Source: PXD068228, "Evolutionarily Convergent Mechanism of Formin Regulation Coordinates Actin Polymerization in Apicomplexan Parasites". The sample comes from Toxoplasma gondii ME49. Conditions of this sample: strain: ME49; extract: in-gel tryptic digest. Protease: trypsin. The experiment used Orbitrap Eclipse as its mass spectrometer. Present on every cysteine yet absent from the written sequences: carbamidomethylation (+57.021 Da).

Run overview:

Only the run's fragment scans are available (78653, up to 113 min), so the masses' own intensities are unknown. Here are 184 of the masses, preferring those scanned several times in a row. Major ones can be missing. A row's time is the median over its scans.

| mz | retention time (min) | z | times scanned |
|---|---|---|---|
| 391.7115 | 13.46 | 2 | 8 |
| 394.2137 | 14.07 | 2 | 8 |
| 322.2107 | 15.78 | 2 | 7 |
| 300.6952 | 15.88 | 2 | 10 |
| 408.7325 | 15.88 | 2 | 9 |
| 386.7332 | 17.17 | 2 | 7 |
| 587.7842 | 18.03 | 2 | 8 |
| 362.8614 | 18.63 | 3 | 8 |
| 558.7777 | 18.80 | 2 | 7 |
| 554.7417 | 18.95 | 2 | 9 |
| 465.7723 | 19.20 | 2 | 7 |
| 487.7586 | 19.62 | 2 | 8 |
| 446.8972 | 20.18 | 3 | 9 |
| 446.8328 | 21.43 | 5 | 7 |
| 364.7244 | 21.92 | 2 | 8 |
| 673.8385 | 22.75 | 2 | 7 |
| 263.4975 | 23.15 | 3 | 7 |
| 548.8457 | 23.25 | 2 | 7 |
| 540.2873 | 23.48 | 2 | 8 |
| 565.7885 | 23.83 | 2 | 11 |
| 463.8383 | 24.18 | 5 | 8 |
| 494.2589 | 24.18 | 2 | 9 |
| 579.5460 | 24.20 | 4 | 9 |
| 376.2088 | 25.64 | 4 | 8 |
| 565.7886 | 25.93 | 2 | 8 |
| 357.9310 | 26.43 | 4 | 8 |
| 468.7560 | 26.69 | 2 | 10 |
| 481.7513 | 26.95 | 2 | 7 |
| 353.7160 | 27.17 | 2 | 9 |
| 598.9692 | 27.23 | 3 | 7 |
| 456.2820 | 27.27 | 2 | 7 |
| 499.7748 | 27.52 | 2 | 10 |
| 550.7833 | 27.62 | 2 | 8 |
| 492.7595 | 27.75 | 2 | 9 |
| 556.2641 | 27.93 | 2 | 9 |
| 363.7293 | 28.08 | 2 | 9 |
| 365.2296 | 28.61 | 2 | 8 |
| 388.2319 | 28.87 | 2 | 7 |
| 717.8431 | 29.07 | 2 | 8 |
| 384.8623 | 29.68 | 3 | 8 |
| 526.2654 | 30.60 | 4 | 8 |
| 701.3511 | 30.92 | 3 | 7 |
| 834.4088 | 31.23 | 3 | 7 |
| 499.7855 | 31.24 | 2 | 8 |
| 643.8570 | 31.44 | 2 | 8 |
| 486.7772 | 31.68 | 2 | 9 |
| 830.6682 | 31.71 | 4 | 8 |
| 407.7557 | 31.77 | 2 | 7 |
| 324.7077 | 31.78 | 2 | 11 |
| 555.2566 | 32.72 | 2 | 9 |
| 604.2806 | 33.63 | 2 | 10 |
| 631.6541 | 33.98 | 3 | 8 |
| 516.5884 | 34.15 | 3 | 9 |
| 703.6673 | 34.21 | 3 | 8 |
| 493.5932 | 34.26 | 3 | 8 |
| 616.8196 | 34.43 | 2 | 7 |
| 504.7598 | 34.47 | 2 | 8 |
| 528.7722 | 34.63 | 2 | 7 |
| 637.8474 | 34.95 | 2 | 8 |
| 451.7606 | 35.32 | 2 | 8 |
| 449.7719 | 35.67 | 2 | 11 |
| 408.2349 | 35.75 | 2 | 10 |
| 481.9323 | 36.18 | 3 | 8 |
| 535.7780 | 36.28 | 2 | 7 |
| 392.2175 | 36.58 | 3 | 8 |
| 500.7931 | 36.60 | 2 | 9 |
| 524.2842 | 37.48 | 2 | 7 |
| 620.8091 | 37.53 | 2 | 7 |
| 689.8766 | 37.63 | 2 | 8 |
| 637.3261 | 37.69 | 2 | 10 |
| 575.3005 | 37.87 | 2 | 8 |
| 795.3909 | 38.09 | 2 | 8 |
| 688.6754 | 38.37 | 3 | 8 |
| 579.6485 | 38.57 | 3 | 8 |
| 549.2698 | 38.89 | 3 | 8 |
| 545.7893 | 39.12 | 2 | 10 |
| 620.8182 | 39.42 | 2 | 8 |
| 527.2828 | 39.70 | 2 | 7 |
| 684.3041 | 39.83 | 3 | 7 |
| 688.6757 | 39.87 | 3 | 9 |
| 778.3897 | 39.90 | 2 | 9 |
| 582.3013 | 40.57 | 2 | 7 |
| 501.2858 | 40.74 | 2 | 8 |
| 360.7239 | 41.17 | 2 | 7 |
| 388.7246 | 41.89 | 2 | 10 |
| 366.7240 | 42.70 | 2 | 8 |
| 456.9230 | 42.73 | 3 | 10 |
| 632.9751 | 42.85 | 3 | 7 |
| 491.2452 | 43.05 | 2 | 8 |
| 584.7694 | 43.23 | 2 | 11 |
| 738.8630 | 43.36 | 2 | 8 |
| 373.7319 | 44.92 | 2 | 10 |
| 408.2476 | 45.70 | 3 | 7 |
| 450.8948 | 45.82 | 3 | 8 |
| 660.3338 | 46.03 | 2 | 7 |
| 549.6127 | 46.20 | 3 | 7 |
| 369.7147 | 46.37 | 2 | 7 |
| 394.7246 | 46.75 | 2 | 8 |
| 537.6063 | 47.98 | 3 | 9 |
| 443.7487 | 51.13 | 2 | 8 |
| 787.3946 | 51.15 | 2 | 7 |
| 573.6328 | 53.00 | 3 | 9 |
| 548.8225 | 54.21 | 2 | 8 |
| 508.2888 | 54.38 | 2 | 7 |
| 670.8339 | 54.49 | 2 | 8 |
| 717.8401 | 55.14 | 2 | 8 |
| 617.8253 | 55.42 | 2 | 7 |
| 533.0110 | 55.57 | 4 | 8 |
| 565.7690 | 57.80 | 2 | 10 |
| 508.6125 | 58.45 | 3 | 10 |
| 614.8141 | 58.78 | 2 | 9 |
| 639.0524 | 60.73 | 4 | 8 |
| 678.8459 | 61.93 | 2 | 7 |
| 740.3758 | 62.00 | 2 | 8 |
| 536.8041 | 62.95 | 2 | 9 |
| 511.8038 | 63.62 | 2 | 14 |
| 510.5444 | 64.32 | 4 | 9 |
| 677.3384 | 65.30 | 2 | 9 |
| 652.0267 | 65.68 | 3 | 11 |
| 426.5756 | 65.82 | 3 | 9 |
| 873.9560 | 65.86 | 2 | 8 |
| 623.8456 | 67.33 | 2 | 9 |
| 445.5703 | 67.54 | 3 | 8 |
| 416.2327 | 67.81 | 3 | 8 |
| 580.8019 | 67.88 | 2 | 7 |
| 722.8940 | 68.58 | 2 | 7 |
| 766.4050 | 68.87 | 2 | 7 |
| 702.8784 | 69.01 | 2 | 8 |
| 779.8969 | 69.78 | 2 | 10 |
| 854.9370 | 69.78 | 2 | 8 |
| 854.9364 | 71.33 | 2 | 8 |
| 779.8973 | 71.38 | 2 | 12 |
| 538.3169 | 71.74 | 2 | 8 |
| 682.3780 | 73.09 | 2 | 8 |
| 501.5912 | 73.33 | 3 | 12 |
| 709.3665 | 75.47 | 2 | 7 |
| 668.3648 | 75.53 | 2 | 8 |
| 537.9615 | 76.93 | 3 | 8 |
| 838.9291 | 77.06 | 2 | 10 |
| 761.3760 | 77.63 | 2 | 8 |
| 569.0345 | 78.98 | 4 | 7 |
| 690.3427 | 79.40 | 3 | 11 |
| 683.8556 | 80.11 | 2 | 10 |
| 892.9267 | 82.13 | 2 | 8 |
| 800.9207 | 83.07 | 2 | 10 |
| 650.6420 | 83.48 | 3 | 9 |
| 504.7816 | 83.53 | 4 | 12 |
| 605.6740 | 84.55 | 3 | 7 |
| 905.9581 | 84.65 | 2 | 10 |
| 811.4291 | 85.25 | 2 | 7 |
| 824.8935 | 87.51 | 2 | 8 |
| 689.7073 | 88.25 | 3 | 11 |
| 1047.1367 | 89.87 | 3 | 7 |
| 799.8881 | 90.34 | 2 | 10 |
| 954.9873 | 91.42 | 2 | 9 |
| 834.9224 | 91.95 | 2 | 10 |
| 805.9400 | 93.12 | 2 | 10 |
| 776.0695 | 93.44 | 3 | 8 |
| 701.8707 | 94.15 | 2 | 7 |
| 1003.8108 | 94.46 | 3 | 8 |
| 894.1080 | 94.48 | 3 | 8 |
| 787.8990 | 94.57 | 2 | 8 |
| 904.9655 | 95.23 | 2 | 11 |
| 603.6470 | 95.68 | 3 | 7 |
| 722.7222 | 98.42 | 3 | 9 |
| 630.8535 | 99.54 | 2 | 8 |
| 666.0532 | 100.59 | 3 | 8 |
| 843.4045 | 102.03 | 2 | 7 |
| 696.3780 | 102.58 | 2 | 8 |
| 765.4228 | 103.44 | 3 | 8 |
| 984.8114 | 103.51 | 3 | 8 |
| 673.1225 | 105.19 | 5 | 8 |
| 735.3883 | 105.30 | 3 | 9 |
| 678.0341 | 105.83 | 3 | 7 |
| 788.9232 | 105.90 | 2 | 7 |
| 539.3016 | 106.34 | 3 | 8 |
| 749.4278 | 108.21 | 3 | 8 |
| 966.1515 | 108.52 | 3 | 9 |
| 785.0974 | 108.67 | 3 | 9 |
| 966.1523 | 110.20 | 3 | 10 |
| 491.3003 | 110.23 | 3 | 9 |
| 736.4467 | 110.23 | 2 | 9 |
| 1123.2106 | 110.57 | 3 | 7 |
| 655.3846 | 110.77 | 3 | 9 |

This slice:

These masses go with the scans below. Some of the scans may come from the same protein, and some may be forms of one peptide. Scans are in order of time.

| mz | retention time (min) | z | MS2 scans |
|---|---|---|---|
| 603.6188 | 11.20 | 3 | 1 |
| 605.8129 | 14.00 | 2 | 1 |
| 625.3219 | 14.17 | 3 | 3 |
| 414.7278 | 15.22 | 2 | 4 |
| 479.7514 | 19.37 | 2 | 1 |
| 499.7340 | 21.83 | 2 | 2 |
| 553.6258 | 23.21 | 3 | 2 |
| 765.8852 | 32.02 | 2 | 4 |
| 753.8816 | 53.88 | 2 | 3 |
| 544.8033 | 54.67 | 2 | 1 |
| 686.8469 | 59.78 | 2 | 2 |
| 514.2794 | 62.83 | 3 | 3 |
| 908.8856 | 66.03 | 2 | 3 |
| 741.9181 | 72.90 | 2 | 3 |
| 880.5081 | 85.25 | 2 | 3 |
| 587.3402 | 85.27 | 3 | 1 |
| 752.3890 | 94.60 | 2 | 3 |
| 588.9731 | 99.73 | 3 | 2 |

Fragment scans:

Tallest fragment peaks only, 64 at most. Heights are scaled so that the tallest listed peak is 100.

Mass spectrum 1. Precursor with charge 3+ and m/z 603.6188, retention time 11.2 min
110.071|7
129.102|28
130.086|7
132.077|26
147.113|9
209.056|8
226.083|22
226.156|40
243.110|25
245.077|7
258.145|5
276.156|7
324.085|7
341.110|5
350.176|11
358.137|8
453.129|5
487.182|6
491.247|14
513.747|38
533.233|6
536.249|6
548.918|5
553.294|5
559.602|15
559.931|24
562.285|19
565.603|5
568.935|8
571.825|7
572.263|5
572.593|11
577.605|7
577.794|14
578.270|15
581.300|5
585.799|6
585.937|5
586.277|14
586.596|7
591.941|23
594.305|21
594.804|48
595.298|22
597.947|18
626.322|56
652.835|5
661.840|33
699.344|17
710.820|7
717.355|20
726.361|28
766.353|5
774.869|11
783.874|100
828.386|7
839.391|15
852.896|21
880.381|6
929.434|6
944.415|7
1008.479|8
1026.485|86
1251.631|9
Interpreted peaks: {"y1": 147.11, "y2": 276.16, "y4": 491.25, "y5": 562.29, "y6": 699.34, "y6²⁺": 350.18, "y7": 828.39, "y8": 929.43, "y9": 1026.49, "y9²⁺": 513.75, "y10²⁺": 577.79, "y11": 1251.63, "y11²⁺": 626.32, "y12²⁺": 661.84, "y13²⁺": 726.36, "y14²⁺": 783.87, "y15³⁺": 565.60, "b2": 243.11, "b3": 358.14, "b4": 487.18, "y1-H2O": 129.10, "y1-NH3": 130.09, "y2-H2O": 258.15, "y9-H2O": 1008.48, "y12-H2O²⁺": 652.84, "y13-H2O²⁺": 717.36, "y14-H2O²⁺": 774.87, "y15-NH3²⁺": 839.39, "b2-NH3": 226.08, "b3-NH3": 341.11, "precursor-NH3³⁺": 597.95, "int PK": 226.16, "int DE": 245.08, "int PTEHA": 536.25, "Imm-H": 110.07}
Candidate: NQDEAPKPTEHASQEK (prob. 0.99)

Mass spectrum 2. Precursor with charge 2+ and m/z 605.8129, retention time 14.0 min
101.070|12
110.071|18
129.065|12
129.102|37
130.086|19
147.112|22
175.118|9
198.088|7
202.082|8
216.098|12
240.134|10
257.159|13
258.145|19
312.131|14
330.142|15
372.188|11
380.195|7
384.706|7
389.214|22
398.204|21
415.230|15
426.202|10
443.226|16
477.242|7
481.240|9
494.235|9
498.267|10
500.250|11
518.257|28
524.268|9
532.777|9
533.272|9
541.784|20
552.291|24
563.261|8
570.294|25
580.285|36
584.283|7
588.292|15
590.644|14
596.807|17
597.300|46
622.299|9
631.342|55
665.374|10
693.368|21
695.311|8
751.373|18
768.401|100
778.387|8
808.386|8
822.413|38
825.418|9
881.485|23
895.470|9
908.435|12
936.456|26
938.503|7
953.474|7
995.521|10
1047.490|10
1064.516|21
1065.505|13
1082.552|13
Interpreted peaks: {"y1": 147.11, "y3": 389.21, "y4": 518.26, "y5": 631.34, "y6": 768.40, "y6²⁺": 384.71, "y7": 881.49, "y8": 995.52, "y8²⁺": 498.27, "y9": 1082.55, "y9²⁺": 541.78, "y10²⁺": 570.29, "b2": 129.07, "b3": 216.10, "b4": 330.14, "b5": 443.23, "b6": 580.29, "b7": 693.37, "b8": 822.41, "b9": 936.46, "b10": 1064.52, "y1-H2O": 129.10, "y1-NH3": 130.09, "y2-H2O": 257.16, "y2-NH3": 258.15, "y3-NH3": 372.19, "y4-H2O": 500.25, "y6-NH3": 751.37, "y9-H2O²⁺": 532.78, "y9-NH3²⁺": 533.27, "b3-H2O": 198.09, "b4-H2O": 312.13, "b5-NH3": 426.20, "b6-NH3": 563.26, "b10-NH3": 1047.49, "a2": 101.07, "a5": 415.23, "a6": 552.29, "a7": 665.37, "precursor-H2O²⁺": 596.81, "precursor-NH3²⁺": 597.30, "int SN": 202.08, "int HLE": 380.20, "int HLEN": 494.24, "Imm-H": 110.07}
Candidate: AGSNLHLENQK (prob. 0.99)

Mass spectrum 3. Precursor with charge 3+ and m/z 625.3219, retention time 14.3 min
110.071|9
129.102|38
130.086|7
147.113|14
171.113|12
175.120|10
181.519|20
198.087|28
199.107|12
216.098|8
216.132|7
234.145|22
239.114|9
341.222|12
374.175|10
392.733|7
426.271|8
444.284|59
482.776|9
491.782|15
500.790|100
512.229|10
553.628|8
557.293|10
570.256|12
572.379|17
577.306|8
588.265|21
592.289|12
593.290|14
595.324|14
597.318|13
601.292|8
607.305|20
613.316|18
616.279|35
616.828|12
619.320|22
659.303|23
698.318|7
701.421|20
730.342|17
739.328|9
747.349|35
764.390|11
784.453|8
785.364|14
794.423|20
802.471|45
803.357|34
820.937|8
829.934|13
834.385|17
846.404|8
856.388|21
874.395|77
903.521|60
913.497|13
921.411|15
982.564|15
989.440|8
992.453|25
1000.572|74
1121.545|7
Interpreted peaks: {"y1": 147.11, "y2": 234.15, "y4": 444.28, "y5": 572.38, "y6": 701.42, "y7": 802.47, "y8": 903.52, "y9": 1000.57, "y9²⁺": 500.79, "y15²⁺": 794.42, "y16²⁺": 829.93, "y16³⁺": 553.63, "y17³⁺": 577.31, "b3": 216.10, "b7": 601.29, "b9": 803.36, "b10": 874.40, "y1-H2O": 129.10, "y1-NH3": 130.09, "y2-H2O": 216.13, "y4-H2O": 426.27, "y7-H2O": 784.45, "y7-H2O²⁺": 392.73, "y9-H2O": 982.56, "y9-H2O²⁺": 491.78, "y16-H2O²⁺": 820.94, "b3-H2O": 198.09, "b8-H2O": 698.32, "b10-H2O": 856.39, "a10": 846.40, "precursor-H2O³⁺": 619.32, "int PT-CO": 171.11, "int PT": 199.11, "int PTTEK": 557.29}
Candidate: GSAAGKEDSAPTTEKPLSK (prob. 0.99)

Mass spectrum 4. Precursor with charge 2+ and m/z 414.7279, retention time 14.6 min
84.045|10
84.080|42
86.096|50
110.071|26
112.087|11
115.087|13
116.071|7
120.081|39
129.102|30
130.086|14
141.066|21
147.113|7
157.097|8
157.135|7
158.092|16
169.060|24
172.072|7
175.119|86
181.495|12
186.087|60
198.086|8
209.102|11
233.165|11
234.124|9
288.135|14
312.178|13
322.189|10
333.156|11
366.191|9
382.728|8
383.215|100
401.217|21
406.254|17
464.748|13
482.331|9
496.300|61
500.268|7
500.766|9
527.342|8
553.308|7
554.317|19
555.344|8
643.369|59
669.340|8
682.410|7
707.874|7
Interpreted peaks: {"y1": 175.12, "y2": 312.18, "y3": 383.22, "y4": 496.30, "y5": 643.37, "y5²⁺": 322.19, "b2": 186.09, "b3": 333.16, "y3-NH3": 366.19, "b2-NH3": 169.06, "a2": 158.09, "int AH": 209.10, "Imm-L/I": 86.10, "Imm-H": 110.07, "Imm-R-NH3": 112.09, "Imm-F": 120.08}
Candidate: ANFIAHR (prob. 0.99)

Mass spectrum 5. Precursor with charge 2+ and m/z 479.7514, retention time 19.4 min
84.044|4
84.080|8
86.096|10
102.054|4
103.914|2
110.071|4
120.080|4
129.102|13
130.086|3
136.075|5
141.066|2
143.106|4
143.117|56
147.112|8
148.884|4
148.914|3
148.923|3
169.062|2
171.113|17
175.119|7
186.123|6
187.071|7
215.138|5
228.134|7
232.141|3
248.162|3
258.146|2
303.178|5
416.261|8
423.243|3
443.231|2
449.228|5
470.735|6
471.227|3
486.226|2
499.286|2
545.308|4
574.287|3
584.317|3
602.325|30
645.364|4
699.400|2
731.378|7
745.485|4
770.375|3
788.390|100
Interpreted peaks: {"y1": 175.12, "y2": 232.14, "y3": 303.18, "y4": 416.26, "y5": 545.31, "y6": 602.33, "y8": 788.39, "b2": 171.11, "b3": 228.13, "y6-H2O": 584.32, "y8-H2O": 770.38, "a2": 143.12, "int GE-H2O": 169.06, "int GE": 187.07, "Imm-E-H2O": 84.04, "Imm-L/I": 86.10, "Imm-E": 102.05}
Candidate: AVGEGELAGR (prob. 0.99)

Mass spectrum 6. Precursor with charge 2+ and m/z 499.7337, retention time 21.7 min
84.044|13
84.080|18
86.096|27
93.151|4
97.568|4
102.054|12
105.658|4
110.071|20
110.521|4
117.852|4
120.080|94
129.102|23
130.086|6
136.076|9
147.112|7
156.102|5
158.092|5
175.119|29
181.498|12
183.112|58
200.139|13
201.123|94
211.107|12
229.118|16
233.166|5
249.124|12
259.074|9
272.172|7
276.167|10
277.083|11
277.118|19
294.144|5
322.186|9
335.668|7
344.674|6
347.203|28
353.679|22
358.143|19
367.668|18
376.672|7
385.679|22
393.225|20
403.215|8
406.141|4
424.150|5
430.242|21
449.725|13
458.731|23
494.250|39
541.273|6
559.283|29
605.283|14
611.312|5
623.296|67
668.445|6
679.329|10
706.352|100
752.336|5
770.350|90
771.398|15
Interpreted peaks: {"y1": 175.12, "y2": 322.19, "y3": 393.23, "y6": 770.35, "y6²⁺": 385.68, "b2": 229.12, "y1-NH3": 158.09, "y6-CH4SO": 706.35, "y6-H2O": 752.34, "y6-CH4SO²⁺": 353.68, "y6-H2O²⁺": 376.67, "b2-H2O": 211.11, "b3-H2O": 358.14, "a1": 102.05, "a2": 201.12, "Imm-E-H2O": 84.04, "Imm-F": 120.08}
Candidate: EVM(ox)ETAFR (prob. 0.95)

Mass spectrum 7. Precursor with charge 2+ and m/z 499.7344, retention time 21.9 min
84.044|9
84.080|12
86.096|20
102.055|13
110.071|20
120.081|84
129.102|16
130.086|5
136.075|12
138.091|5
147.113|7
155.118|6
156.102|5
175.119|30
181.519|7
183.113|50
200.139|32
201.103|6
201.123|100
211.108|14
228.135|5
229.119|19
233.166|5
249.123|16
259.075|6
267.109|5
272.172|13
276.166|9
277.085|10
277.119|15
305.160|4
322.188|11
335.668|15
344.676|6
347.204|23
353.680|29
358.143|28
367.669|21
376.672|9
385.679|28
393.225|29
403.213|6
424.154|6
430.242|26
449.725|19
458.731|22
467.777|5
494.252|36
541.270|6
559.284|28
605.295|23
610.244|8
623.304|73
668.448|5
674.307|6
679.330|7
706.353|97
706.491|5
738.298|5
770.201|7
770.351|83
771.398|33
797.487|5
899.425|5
Same precursor as scan 6 and at about the same time. Recurring here: scan 6's b2, y1, y2, y3, y6 and y6²⁺.
Interpreted peaks: {"y1": 175.12, "y2": 322.19, "y3": 393.23, "y6": 770.35, "y6²⁺": 385.68, "b2": 229.12, "y2-NH3": 305.16, "y6-CH4SO": 706.35, "y6-CH4SO²⁺": 353.68, "y6-H2O²⁺": 376.67, "b2-H2O": 211.11, "b3-H2O": 358.14, "a1": 102.06, "a2": 201.12, "int M(ox)E-H2O": 259.08, "int M(ox)E": 277.09, "Imm-E-H2O": 84.04, "Imm-F": 120.08}
Candidate: EVM(ox)ETAFR (prob. 0.99)

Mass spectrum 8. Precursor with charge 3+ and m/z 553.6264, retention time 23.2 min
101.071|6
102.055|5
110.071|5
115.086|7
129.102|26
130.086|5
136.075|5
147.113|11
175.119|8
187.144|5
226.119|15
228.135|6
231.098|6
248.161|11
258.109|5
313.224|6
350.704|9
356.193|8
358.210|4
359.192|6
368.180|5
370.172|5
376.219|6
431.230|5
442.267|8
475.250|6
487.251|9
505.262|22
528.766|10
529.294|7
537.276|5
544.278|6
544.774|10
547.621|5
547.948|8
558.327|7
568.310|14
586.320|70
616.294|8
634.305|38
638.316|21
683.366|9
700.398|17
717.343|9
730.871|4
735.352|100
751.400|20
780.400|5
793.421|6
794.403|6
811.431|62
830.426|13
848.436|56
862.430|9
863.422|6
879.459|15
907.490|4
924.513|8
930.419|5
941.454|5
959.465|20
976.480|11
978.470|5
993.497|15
Interpreted peaks: {"y1": 147.11, "y2": 248.16, "y3": 376.22, "y4": 505.26, "y5": 634.31, "y6": 735.35, "y6²⁺": 368.18, "y7": 848.44, "y9²⁺": 537.28, "b3": 313.22, "b4": 442.27, "b5": 529.29, "b6": 586.32, "b8": 811.43, "b9": 924.51, "y1-H2O": 129.10, "y1-NH3": 130.09, "y3-H2O": 358.21, "y3-NH3": 359.19, "y4-H2O": 487.25, "y5-H2O": 616.29, "y6-H2O": 717.34, "y7-H2O": 830.43, "y8-NH3": 959.47, "y9-NH3²⁺": 528.77, "b6-H2O": 568.31, "b8-H2O": 793.42, "b8-NH3": 794.40, "b9-NH3": 907.49, "a6": 558.33, "precursor-H2O³⁺": 547.62, "precursor-NH3³⁺": 547.95, "int PQ": 226.12, "int TE": 231.10, "int EQ": 258.11, "int SGPQ": 370.17, "Imm-Q": 101.07, "Imm-E": 102.06}
Candidate: KLAESGPQLTEEQTK (prob. 0.99)

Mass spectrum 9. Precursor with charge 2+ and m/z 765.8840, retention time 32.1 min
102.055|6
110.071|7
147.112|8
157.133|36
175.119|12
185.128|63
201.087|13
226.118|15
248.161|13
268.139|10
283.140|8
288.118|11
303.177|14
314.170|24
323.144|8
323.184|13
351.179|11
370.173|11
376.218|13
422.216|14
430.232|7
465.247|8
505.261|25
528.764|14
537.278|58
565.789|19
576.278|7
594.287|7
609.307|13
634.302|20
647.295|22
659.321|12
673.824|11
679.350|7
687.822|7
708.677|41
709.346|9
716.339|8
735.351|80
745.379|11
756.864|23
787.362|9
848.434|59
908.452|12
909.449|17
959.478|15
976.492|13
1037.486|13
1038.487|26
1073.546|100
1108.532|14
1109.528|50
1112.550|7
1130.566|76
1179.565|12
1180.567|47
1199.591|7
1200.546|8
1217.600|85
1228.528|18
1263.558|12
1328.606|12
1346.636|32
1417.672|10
Compared with scan 8, this peptide measures about 128.10 Da lighter. The peaks in common include scan 8's y1, y2, y3, y4, y5, y6, y7 and y9²⁺. Shifted by that mass: that scan's b4 to 314.17 (b3 here).
Interpreted peaks: {"y1": 147.11, "y2": 248.16, "y3": 376.22, "y4": 505.26, "y5": 634.30, "y6": 735.35, "y7": 848.43, "y8": 976.49, "y9": 1073.55, "y9²⁺": 537.28, "y10": 1130.57, "y10²⁺": 565.79, "y11": 1217.60, "y11²⁺": 609.31, "y12": 1346.64, "y12²⁺": 673.82, "y13": 1417.67, "y13²⁺": 709.35, "b2": 185.13, "b3": 314.17, "y9-NH3²⁺": 528.76, "y10-H2O": 1112.55, "y11-H2O": 1199.59, "a2": 157.13, "int AE": 201.09, "int PQ": 226.12, "int GPQ": 283.14, "int AES": 288.12, "int SGPQ": 370.17, "Imm-E": 102.06}
Candidate: LAESGPQLTEEQTK (prob. 0.99)

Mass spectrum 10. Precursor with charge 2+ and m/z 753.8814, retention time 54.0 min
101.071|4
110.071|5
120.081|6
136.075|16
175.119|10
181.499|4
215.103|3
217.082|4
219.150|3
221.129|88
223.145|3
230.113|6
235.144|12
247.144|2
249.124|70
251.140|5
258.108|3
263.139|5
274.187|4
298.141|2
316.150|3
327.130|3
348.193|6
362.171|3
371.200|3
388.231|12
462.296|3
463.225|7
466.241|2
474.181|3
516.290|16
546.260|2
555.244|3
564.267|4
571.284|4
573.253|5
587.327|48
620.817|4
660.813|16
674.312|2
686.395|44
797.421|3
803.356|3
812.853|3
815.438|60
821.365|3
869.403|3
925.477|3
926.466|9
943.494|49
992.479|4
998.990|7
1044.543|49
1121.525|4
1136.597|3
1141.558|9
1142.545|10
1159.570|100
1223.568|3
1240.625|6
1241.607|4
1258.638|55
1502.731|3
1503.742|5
Interpreted peaks: {"y1": 175.12, "y2": 274.19, "y3": 388.23, "y4": 516.29, "y5": 587.33, "y6": 686.40, "y7": 815.44, "y8": 943.49, "y9": 1044.54, "y10": 1159.57, "y11": 1258.64, "b2": 249.12, "b3": 348.19, "b5": 564.27, "b7": 821.37, "y3-NH3": 371.20, "y7-H2O": 797.42, "y8-NH3": 926.47, "y10-H2O": 1141.56, "y10-NH3": 1142.55, "y10-H2O²⁺": 571.28, "y11-H2O": 1240.63, "y11-NH3": 1241.61, "y11-H2O²⁺": 620.82, "b5-H2O": 546.26, "b6-H2O": 674.31, "b7-H2O": 803.36, "a2": 221.13, "int VD": 215.10, "int DT": 217.08, "int FV-CO": 219.15, "int TQ": 230.11, "int FV": 247.14, "int QE": 258.11, "int VDT-H2O": 298.14, "int VDT": 316.15, "int FVD": 362.17, "int DTQE": 474.18, "Imm-Q": 101.07, "Imm-F": 120.08}
Candidate: TFVDTQEVAQNVR (prob. 0.99)

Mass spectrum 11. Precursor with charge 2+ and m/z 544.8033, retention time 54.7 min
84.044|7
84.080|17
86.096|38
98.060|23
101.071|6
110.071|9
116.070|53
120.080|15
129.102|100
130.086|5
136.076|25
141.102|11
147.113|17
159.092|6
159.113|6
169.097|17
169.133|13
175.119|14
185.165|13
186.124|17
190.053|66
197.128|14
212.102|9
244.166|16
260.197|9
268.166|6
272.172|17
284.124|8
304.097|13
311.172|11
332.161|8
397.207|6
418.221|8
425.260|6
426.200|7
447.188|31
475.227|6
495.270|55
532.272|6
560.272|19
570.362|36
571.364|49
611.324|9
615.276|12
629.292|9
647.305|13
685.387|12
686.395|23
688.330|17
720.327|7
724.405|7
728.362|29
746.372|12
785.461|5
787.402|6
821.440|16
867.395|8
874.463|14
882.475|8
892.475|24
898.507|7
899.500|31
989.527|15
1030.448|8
Interpreted peaks: {"y1": 116.07, "y2": 244.17, "y7": 821.44, "y8": 892.48, "y9": 989.53, "y9²⁺": 495.27, "b2": 197.13, "b3": 268.17, "b7": 746.37, "y1-H2O": 98.06, "y8-H2O": 874.46, "b7-H2O": 728.36, "a2": 169.13, "int PAY": 332.16, "int PAYD": 447.19, "int PAYDL": 560.27, "int PAYDLS": 647.31, "Imm-K-NH3": 84.08, "Imm-L/I": 86.10, "Imm-Y": 136.08}
Candidate: VPAYDLSVKP (prob. 0.99)

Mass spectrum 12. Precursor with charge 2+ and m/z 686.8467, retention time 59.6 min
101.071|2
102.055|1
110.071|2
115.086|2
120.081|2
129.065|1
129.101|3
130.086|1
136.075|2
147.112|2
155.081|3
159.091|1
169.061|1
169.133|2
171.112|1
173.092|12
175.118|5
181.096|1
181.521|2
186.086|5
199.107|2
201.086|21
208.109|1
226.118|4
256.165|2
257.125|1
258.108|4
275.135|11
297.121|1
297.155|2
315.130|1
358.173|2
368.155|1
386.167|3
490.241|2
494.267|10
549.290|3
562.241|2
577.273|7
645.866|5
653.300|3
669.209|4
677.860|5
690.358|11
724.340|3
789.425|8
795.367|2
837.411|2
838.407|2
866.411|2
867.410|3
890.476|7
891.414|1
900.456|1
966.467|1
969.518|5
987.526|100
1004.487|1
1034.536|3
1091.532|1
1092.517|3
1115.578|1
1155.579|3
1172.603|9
Interpreted peaks: {"y1": 175.12, "y3": 490.24, "y4": 577.27, "y5": 690.36, "y6": 789.43, "y7": 890.48, "y8": 987.53, "y8²⁺": 494.27, "y9": 1115.58, "y10": 1172.60, "b2": 201.09, "b3": 258.11, "b4": 386.17, "y8-H2O": 969.52, "y9-H2O²⁺": 549.29, "y10-NH3": 1155.58, "b4-H2O": 368.16, "a2": 173.09, "a4": 358.17, "int PT-CO": 171.11, "int PT-H2O": 181.10, "int GQ": 186.09, "int PT": 199.11, "int QP": 226.12, "int EGQ-H2O": 297.12, "int EGQ": 315.13, "Imm-Q": 101.07, "Imm-E": 102.06, "Imm-W": 159.09}
Candidate: AEGQPTVLSWER (prob. 0.99)

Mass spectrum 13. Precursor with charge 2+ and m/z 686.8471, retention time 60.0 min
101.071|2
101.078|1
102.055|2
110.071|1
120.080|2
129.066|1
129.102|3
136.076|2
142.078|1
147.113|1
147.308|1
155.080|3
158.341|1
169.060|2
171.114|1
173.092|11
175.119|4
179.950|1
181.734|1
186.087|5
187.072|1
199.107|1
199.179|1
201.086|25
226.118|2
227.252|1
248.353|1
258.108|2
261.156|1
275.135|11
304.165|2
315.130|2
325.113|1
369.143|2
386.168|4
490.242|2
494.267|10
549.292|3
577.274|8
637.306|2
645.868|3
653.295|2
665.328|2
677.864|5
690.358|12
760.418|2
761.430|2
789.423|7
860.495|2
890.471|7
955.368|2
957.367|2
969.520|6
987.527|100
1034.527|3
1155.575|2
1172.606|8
The same precursor as scan 12 and at about the same time. The peaks in common include that scan's y3, y4, y5, y6, y7, y8, y8²⁺ and y10.
Interpreted peaks: {"y1": 175.12, "y2": 304.17, "y3": 490.24, "y4": 577.27, "y5": 690.36, "y6": 789.42, "y7": 890.47, "y8": 987.53, "y8²⁺": 494.27, "y10": 1172.61, "b2": 201.09, "b3": 258.11, "b4": 386.17, "y8-H2O": 969.52, "y9-H2O²⁺": 549.29, "y10-NH3": 1155.58, "b4-NH3": 369.14, "b7-H2O": 665.33, "a2": 173.09, "int EG-H2O": 169.06, "int PT-CO": 171.11, "int GQ": 186.09, "int EG": 187.07, "int PT": 199.11, "int QP": 226.12, "int EGQ": 315.13, "Imm-Q": 101.07, "Imm-E": 102.06}
Candidate: AEGQPTVLSWER (prob. 0.99)

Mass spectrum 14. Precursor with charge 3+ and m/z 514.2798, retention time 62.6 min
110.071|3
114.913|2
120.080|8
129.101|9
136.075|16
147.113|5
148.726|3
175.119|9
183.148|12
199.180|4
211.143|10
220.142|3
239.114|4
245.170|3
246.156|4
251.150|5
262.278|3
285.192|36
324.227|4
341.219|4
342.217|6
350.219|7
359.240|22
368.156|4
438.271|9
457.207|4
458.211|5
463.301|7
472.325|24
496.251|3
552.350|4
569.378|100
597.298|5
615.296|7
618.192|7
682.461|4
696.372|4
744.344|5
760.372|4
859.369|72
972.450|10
Interpreted peaks: {"y1": 175.12, "y2": 246.16, "y3": 359.24, "y4": 472.33, "y5": 569.38, "y5²⁺": 285.19, "y6": 682.46, "b5": 615.30, "b6": 744.34, "b7": 859.37, "b8": 972.45, "y3-NH3": 342.22, "y5-NH3": 552.35, "int IP-CO": 183.15, "int IP": 211.14, "int IPL": 324.23}
Candidate: KIDEEEDIPLIAR (prob. 0.99)

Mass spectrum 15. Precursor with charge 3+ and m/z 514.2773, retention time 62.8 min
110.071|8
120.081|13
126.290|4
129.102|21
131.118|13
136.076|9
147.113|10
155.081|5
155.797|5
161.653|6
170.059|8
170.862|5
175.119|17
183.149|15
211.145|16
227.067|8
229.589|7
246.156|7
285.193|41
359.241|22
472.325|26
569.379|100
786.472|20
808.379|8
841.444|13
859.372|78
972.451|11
Same precursor as scan 14 and at about the same time. Recurring here: scan 14's b7, b8, y1, y2, y3, y4, y5 and y5²⁺.
Interpreted peaks: {"y1": 175.12, "y2": 246.16, "y3": 359.24, "y4": 472.33, "y5": 569.38, "y5²⁺": 285.19, "b7": 859.37, "b8": 972.45, "int IP-CO": 183.15, "int IP": 211.15}
Candidate: KIDEEEDIPLIAR (prob. 0.99)

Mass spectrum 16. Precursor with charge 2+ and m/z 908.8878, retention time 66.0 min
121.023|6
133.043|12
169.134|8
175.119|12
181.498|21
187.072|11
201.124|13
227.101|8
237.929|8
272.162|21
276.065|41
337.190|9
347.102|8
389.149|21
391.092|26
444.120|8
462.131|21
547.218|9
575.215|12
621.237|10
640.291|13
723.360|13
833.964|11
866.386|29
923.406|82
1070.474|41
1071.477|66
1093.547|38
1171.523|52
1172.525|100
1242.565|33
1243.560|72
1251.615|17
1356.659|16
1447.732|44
Interpreted peaks: {"y1": 175.12, "y5": 640.29, "y7": 866.39, "y8": 923.41, "y9": 1070.47, "y10": 1171.52, "y11": 1242.57, "b2": 187.07, "b3": 347.10, "b4": 462.13, "b5": 575.22, "b4-H2O": 444.12, "a5": 547.22, "int CDL": 389.15, "int DCD": 391.09, "int PEYCA": 621.24, "Imm-C(cam)": 133.04}
Candidate: ADCDLATFGPEYCAAR (prob. 0.99)

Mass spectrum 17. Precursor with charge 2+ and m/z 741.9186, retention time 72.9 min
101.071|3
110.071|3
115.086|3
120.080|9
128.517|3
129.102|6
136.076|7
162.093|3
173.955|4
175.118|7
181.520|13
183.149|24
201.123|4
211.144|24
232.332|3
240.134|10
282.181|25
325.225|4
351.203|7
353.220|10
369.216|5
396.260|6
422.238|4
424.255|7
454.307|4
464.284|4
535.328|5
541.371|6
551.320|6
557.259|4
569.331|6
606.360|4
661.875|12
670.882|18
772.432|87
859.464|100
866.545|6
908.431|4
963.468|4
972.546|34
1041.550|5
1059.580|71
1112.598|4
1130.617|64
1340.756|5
Interpreted peaks: {"y1": 175.12, "y8": 772.43, "y9": 859.46, "y10": 972.55, "y11": 1059.58, "y12": 1130.62, "y14": 1340.76, "y14²⁺": 670.88, "b3": 240.13, "b4": 353.22, "b5": 424.26, "y12-H2O": 1112.60, "y14-H2O²⁺": 661.88, "b7-H2O": 606.36, "a2": 115.09, "a4": 325.23, "a5": 396.26, "int PL-CO": 183.15, "int SL": 201.12, "int PL": 211.14, "int APL": 282.18, "int PLAS": 369.22, "int PLASLS": 569.33}
Candidate: AAPLASLSPAASALSR (prob. 0.99)

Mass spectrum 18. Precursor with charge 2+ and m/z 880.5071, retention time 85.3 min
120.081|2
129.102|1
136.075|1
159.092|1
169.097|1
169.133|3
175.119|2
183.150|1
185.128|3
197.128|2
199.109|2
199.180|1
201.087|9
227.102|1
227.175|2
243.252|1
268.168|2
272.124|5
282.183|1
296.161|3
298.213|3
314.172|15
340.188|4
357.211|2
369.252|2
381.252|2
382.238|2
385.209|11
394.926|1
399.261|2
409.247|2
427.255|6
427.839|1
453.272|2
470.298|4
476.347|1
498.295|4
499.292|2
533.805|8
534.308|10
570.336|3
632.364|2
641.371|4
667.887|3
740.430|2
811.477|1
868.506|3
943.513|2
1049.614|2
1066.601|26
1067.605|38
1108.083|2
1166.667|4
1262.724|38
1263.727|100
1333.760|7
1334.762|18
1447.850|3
Interpreted peaks: {"y1": 175.12, "y6": 570.34, "y7": 641.37, "y9": 811.48, "y10": 868.51, "y12": 1066.60, "y12²⁺": 533.81, "y14": 1262.72, "y15": 1333.76, "b2": 201.09, "b3": 314.17, "b4": 427.26, "b5": 498.30, "b3-H2O": 296.16, "b4-H2O": 409.25, "a4": 399.26, "a5": 470.30, "int APV": 268.17, "int LAP": 282.18, "int ALL": 298.21, "int ALLA": 369.25, "int LAPV": 381.25}
Candidate: EALLAPVPTGAVAGPLAGR (prob. 0.99)

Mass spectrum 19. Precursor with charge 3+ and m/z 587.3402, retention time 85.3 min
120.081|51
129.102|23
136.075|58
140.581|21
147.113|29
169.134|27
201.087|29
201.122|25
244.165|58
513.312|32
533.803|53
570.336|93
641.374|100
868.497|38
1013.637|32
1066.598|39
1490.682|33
The same neutral mass as scan 18, at another charge and at about the same time. Shared peaks include that scan's b2, y6, y7, y10, y12 and y12²⁺.
Interpreted peaks: {"y5": 513.31, "y6": 570.34, "y7": 641.37, "y10": 868.50, "y12": 1066.60, "y12²⁺": 533.80, "b2": 201.09}
Candidate: EALLAPVPTGAVAGPLAGR (prob. 0.90)

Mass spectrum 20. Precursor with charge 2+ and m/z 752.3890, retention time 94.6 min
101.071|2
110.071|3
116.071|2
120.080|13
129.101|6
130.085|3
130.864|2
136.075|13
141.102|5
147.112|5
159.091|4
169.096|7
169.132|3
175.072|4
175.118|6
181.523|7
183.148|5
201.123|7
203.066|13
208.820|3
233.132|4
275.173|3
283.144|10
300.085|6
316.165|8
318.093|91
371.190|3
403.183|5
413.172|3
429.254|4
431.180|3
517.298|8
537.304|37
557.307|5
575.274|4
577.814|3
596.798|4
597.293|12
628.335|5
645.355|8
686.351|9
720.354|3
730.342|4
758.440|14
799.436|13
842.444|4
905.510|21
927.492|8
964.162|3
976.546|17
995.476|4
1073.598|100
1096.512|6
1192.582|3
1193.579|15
Interpreted peaks: {"y1": 147.11, "y2": 275.17, "y4": 517.30, "y5": 645.36, "y6": 758.44, "y7": 905.51, "y8": 976.55, "y9": 1073.60, "y9²⁺": 537.30, "b2": 203.07, "b3": 318.09, "b4": 431.18, "y1-H2O": 129.10, "y1-NH3": 130.09, "y5-NH3": 628.34, "b3-H2O": 300.09, "a2": 175.07, "a4": 403.18, "int PA-CO": 141.10, "int PA": 169.10, "int PAF": 316.17, "int LQE": 371.19, "int PAFLQ": 557.31, "int PAFLQE": 686.35, "Imm-Q": 101.07, "Imm-F": 120.08}
Candidate: SDDLPAFLQELQK (prob. 0.99)

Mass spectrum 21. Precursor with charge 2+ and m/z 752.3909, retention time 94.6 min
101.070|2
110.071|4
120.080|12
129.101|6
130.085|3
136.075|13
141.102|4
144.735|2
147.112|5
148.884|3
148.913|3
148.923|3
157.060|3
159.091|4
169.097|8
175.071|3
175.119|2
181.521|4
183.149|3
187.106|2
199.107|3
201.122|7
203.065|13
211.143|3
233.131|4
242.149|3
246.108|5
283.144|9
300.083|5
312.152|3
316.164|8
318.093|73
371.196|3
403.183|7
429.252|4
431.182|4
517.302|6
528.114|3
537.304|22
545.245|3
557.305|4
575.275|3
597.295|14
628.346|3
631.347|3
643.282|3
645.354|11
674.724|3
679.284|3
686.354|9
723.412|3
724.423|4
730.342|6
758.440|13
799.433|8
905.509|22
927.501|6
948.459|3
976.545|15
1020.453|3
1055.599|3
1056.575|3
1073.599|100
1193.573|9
The same precursor as scan 20 and at about the same time. Recurring here: that scan's y1, y4, y5, y6, y7, y8, y9 and y9²⁺.
Interpreted peaks: {"y1": 147.11, "y4": 517.30, "y5": 645.35, "y6": 758.44, "y7": 905.51, "y8": 976.55, "y9": 1073.60, "y9²⁺": 537.30, "b2": 203.07, "b3": 318.09, "b4": 431.18, "y1-H2O": 129.10, "y1-NH3": 130.09, "y9-H2O": 1055.60, "y9-NH3": 1056.58, "b3-H2O": 300.08, "a2": 175.07, "a4": 403.18, "int PA-CO": 141.10, "int PA": 169.10, "int LP-CO": 183.15, "int LP": 211.14, "int LQ": 242.15, "int PAF": 316.16, "int LPAF": 429.25, "int PAFLQ": 557.31, "int PAFLQE": 686.35, "Imm-Q": 101.07, "Imm-F": 120.08}
Candidate: SDDLPAFLQELQK (prob. 0.99)

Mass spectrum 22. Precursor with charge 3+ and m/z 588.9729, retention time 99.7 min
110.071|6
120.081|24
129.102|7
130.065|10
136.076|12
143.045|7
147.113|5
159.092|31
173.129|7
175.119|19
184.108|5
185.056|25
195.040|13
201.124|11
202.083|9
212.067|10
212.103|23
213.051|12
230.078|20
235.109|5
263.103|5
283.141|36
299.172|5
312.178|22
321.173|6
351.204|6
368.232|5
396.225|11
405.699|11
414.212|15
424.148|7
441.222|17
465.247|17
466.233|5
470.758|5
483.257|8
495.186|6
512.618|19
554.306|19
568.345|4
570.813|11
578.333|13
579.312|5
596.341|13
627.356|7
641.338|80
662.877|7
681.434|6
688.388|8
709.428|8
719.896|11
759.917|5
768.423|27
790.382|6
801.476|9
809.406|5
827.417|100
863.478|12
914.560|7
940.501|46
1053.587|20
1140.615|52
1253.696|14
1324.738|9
Interpreted peaks: {"y1": 175.12, "y2": 312.18, "y3": 441.22, "y4": 554.31, "y5": 641.34, "y5²⁺": 321.17, "y6": 827.42, "y6²⁺": 414.21, "y7": 940.50, "y7²⁺": 470.76, "y8": 1053.59, "y9": 1140.62, "y9²⁺": 570.81, "y10": 1253.70, "y10²⁺": 627.36, "y11": 1324.74, "y11²⁺": 662.88, "y12²⁺": 719.90, "y13²⁺": 768.42, "y13³⁺": 512.62, "b2": 230.08, "y6-H2O": 809.41, "y6-NH3²⁺": 405.70, "b2-H2O": 212.07, "b2-NH3": 213.05, "b4-NH3": 424.15, "b5-NH3": 495.19, "a2": 202.08, "int LS-CO": 173.13, "int NP-CO": 184.11, "int LS": 201.12, "int NP": 212.10, "int PNA": 283.14, "int NAL": 299.17, "int PNAL": 396.23, "int PNALS": 483.26, "int PNALSL": 596.34, "Imm-H": 110.07, "Imm-W": 159.09}
Candidate: DNPNALSLLWSLEHR (prob. 0.99)

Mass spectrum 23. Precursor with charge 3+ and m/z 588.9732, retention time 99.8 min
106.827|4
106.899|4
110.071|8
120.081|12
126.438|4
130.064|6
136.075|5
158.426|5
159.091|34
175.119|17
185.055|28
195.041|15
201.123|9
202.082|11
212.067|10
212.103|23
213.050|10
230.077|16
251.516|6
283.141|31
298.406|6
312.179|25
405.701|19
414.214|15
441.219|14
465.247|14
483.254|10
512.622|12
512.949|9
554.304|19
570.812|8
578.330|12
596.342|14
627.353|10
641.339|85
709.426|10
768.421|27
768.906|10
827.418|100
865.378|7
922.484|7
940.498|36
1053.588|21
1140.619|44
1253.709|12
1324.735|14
The same precursor as scan 22 and at about the same time. Shared peaks include that scan's y7, y8, y9, y9²⁺, y10, y10²⁺, y11 and y13²⁺.
Interpreted peaks: {"y1": 175.12, "y2": 312.18, "y3": 441.22, "y4": 554.30, "y5": 641.34, "y6": 827.42, "y6²⁺": 414.21, "y7": 940.50, "y8": 1053.59, "y9": 1140.62, "y9²⁺": 570.81, "y10": 1253.71, "y10²⁺": 627.35, "y11": 1324.74, "y13²⁺": 768.42, "b2": 230.08, "y6-NH3²⁺": 405.70, "y7-H2O": 922.48, "b2-H2O": 212.07, "b2-NH3": 213.05, "a2": 202.08, "int LS": 201.12, "int NP": 212.10, "int PNA": 283.14, "int PNALS": 483.25, "int PNALSL": 596.34, "Imm-H": 110.07, "Imm-W": 159.09}
Candidate: DNPNALSLLWSLEHR (prob. 0.99)

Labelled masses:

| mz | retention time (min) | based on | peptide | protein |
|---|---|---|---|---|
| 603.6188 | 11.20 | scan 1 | NQDEAPKPTEHASQEK | EF-hand domain-containing protein (A0A125YWX8) |
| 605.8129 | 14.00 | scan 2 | AGSNLHLENQK | EF-hand domain-containing protein (A0A125YWX8) |
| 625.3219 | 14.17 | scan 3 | GSAAGKEDSAPTTEKPLSK | EF-hand domain-containing protein (A0A125YWX8) |
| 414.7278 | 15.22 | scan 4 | ANFIAHR | EF-hand domain-containing protein (A0A125YWX8) |
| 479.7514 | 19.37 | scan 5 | AVGEGELAGR | Uncharacterized protein (S8GJ19) |
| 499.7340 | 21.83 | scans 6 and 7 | EVM(ox)ETAFR | EF-hand domain-containing protein (A0A125YWX8) |
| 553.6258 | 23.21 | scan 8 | KLAESGPQLTEEQTK | EF-hand domain-containing protein (A0A125YWX8) |
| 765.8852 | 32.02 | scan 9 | LAESGPQLTEEQTK | EF-hand domain-containing protein (A0A125YWX8) |
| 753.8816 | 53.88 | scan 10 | TFVDTQEVAQNVR | EF-hand domain-containing protein (A0A125YWX8) |
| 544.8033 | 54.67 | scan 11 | VPAYDLSVKP | Uncharacterized protein (S8GJ19) |
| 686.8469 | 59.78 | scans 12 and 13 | AEGQPTVLSWER | Uncharacterized protein (S8GJ19) |
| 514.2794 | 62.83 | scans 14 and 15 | KIDEEEDIPLIAR | EF-hand domain-containing protein (A0A125YWX8) |
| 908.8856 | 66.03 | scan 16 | ADCDLATFGPEYCAAR | EF-hand domain-containing protein (A0A125YWX8) |
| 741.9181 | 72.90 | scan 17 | AAPLASLSPAASALSR | Uncharacterized protein (S8GJ19) |
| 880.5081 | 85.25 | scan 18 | EALLAPVPTGAVAGPLAGR | EF-hand domain-containing protein (A0A125YWX8) |
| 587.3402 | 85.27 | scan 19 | EALLAPVPTGAVAGPLAGR | EF-hand domain-containing protein (A0A125YWX8) |
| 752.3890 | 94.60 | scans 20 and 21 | SDDLPAFLQELQK | Uncharacterized protein (S8GJ19) |
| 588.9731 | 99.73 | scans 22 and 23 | DNPNALSLLWSLEHR | EF-hand domain-containing protein (A0A125YWX8) |

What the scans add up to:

- Scans 1, 2, 3, 4, 6, 7, 8, 9, 10, 14, 15, 16, 18, 19, 22 and 23: 12 peptides of EF-hand domain-containing protein (TGME49_230350, A0A125YWX8). These scans cover residues 288-303, 416-434, 495-513, 536-563, 570-580, 584-614, 654-661, 749-761 and 783-789 of its 1254 residues.
- Scans 5, 11, 12, 13, 17, 20 and 21: 5 peptides of Uncharacterized protein (TGME49_271360, S8GJ19). These scans cover residues 37-49, 97-112, 387-398, 414-423 and 455-464 of its 464 residues.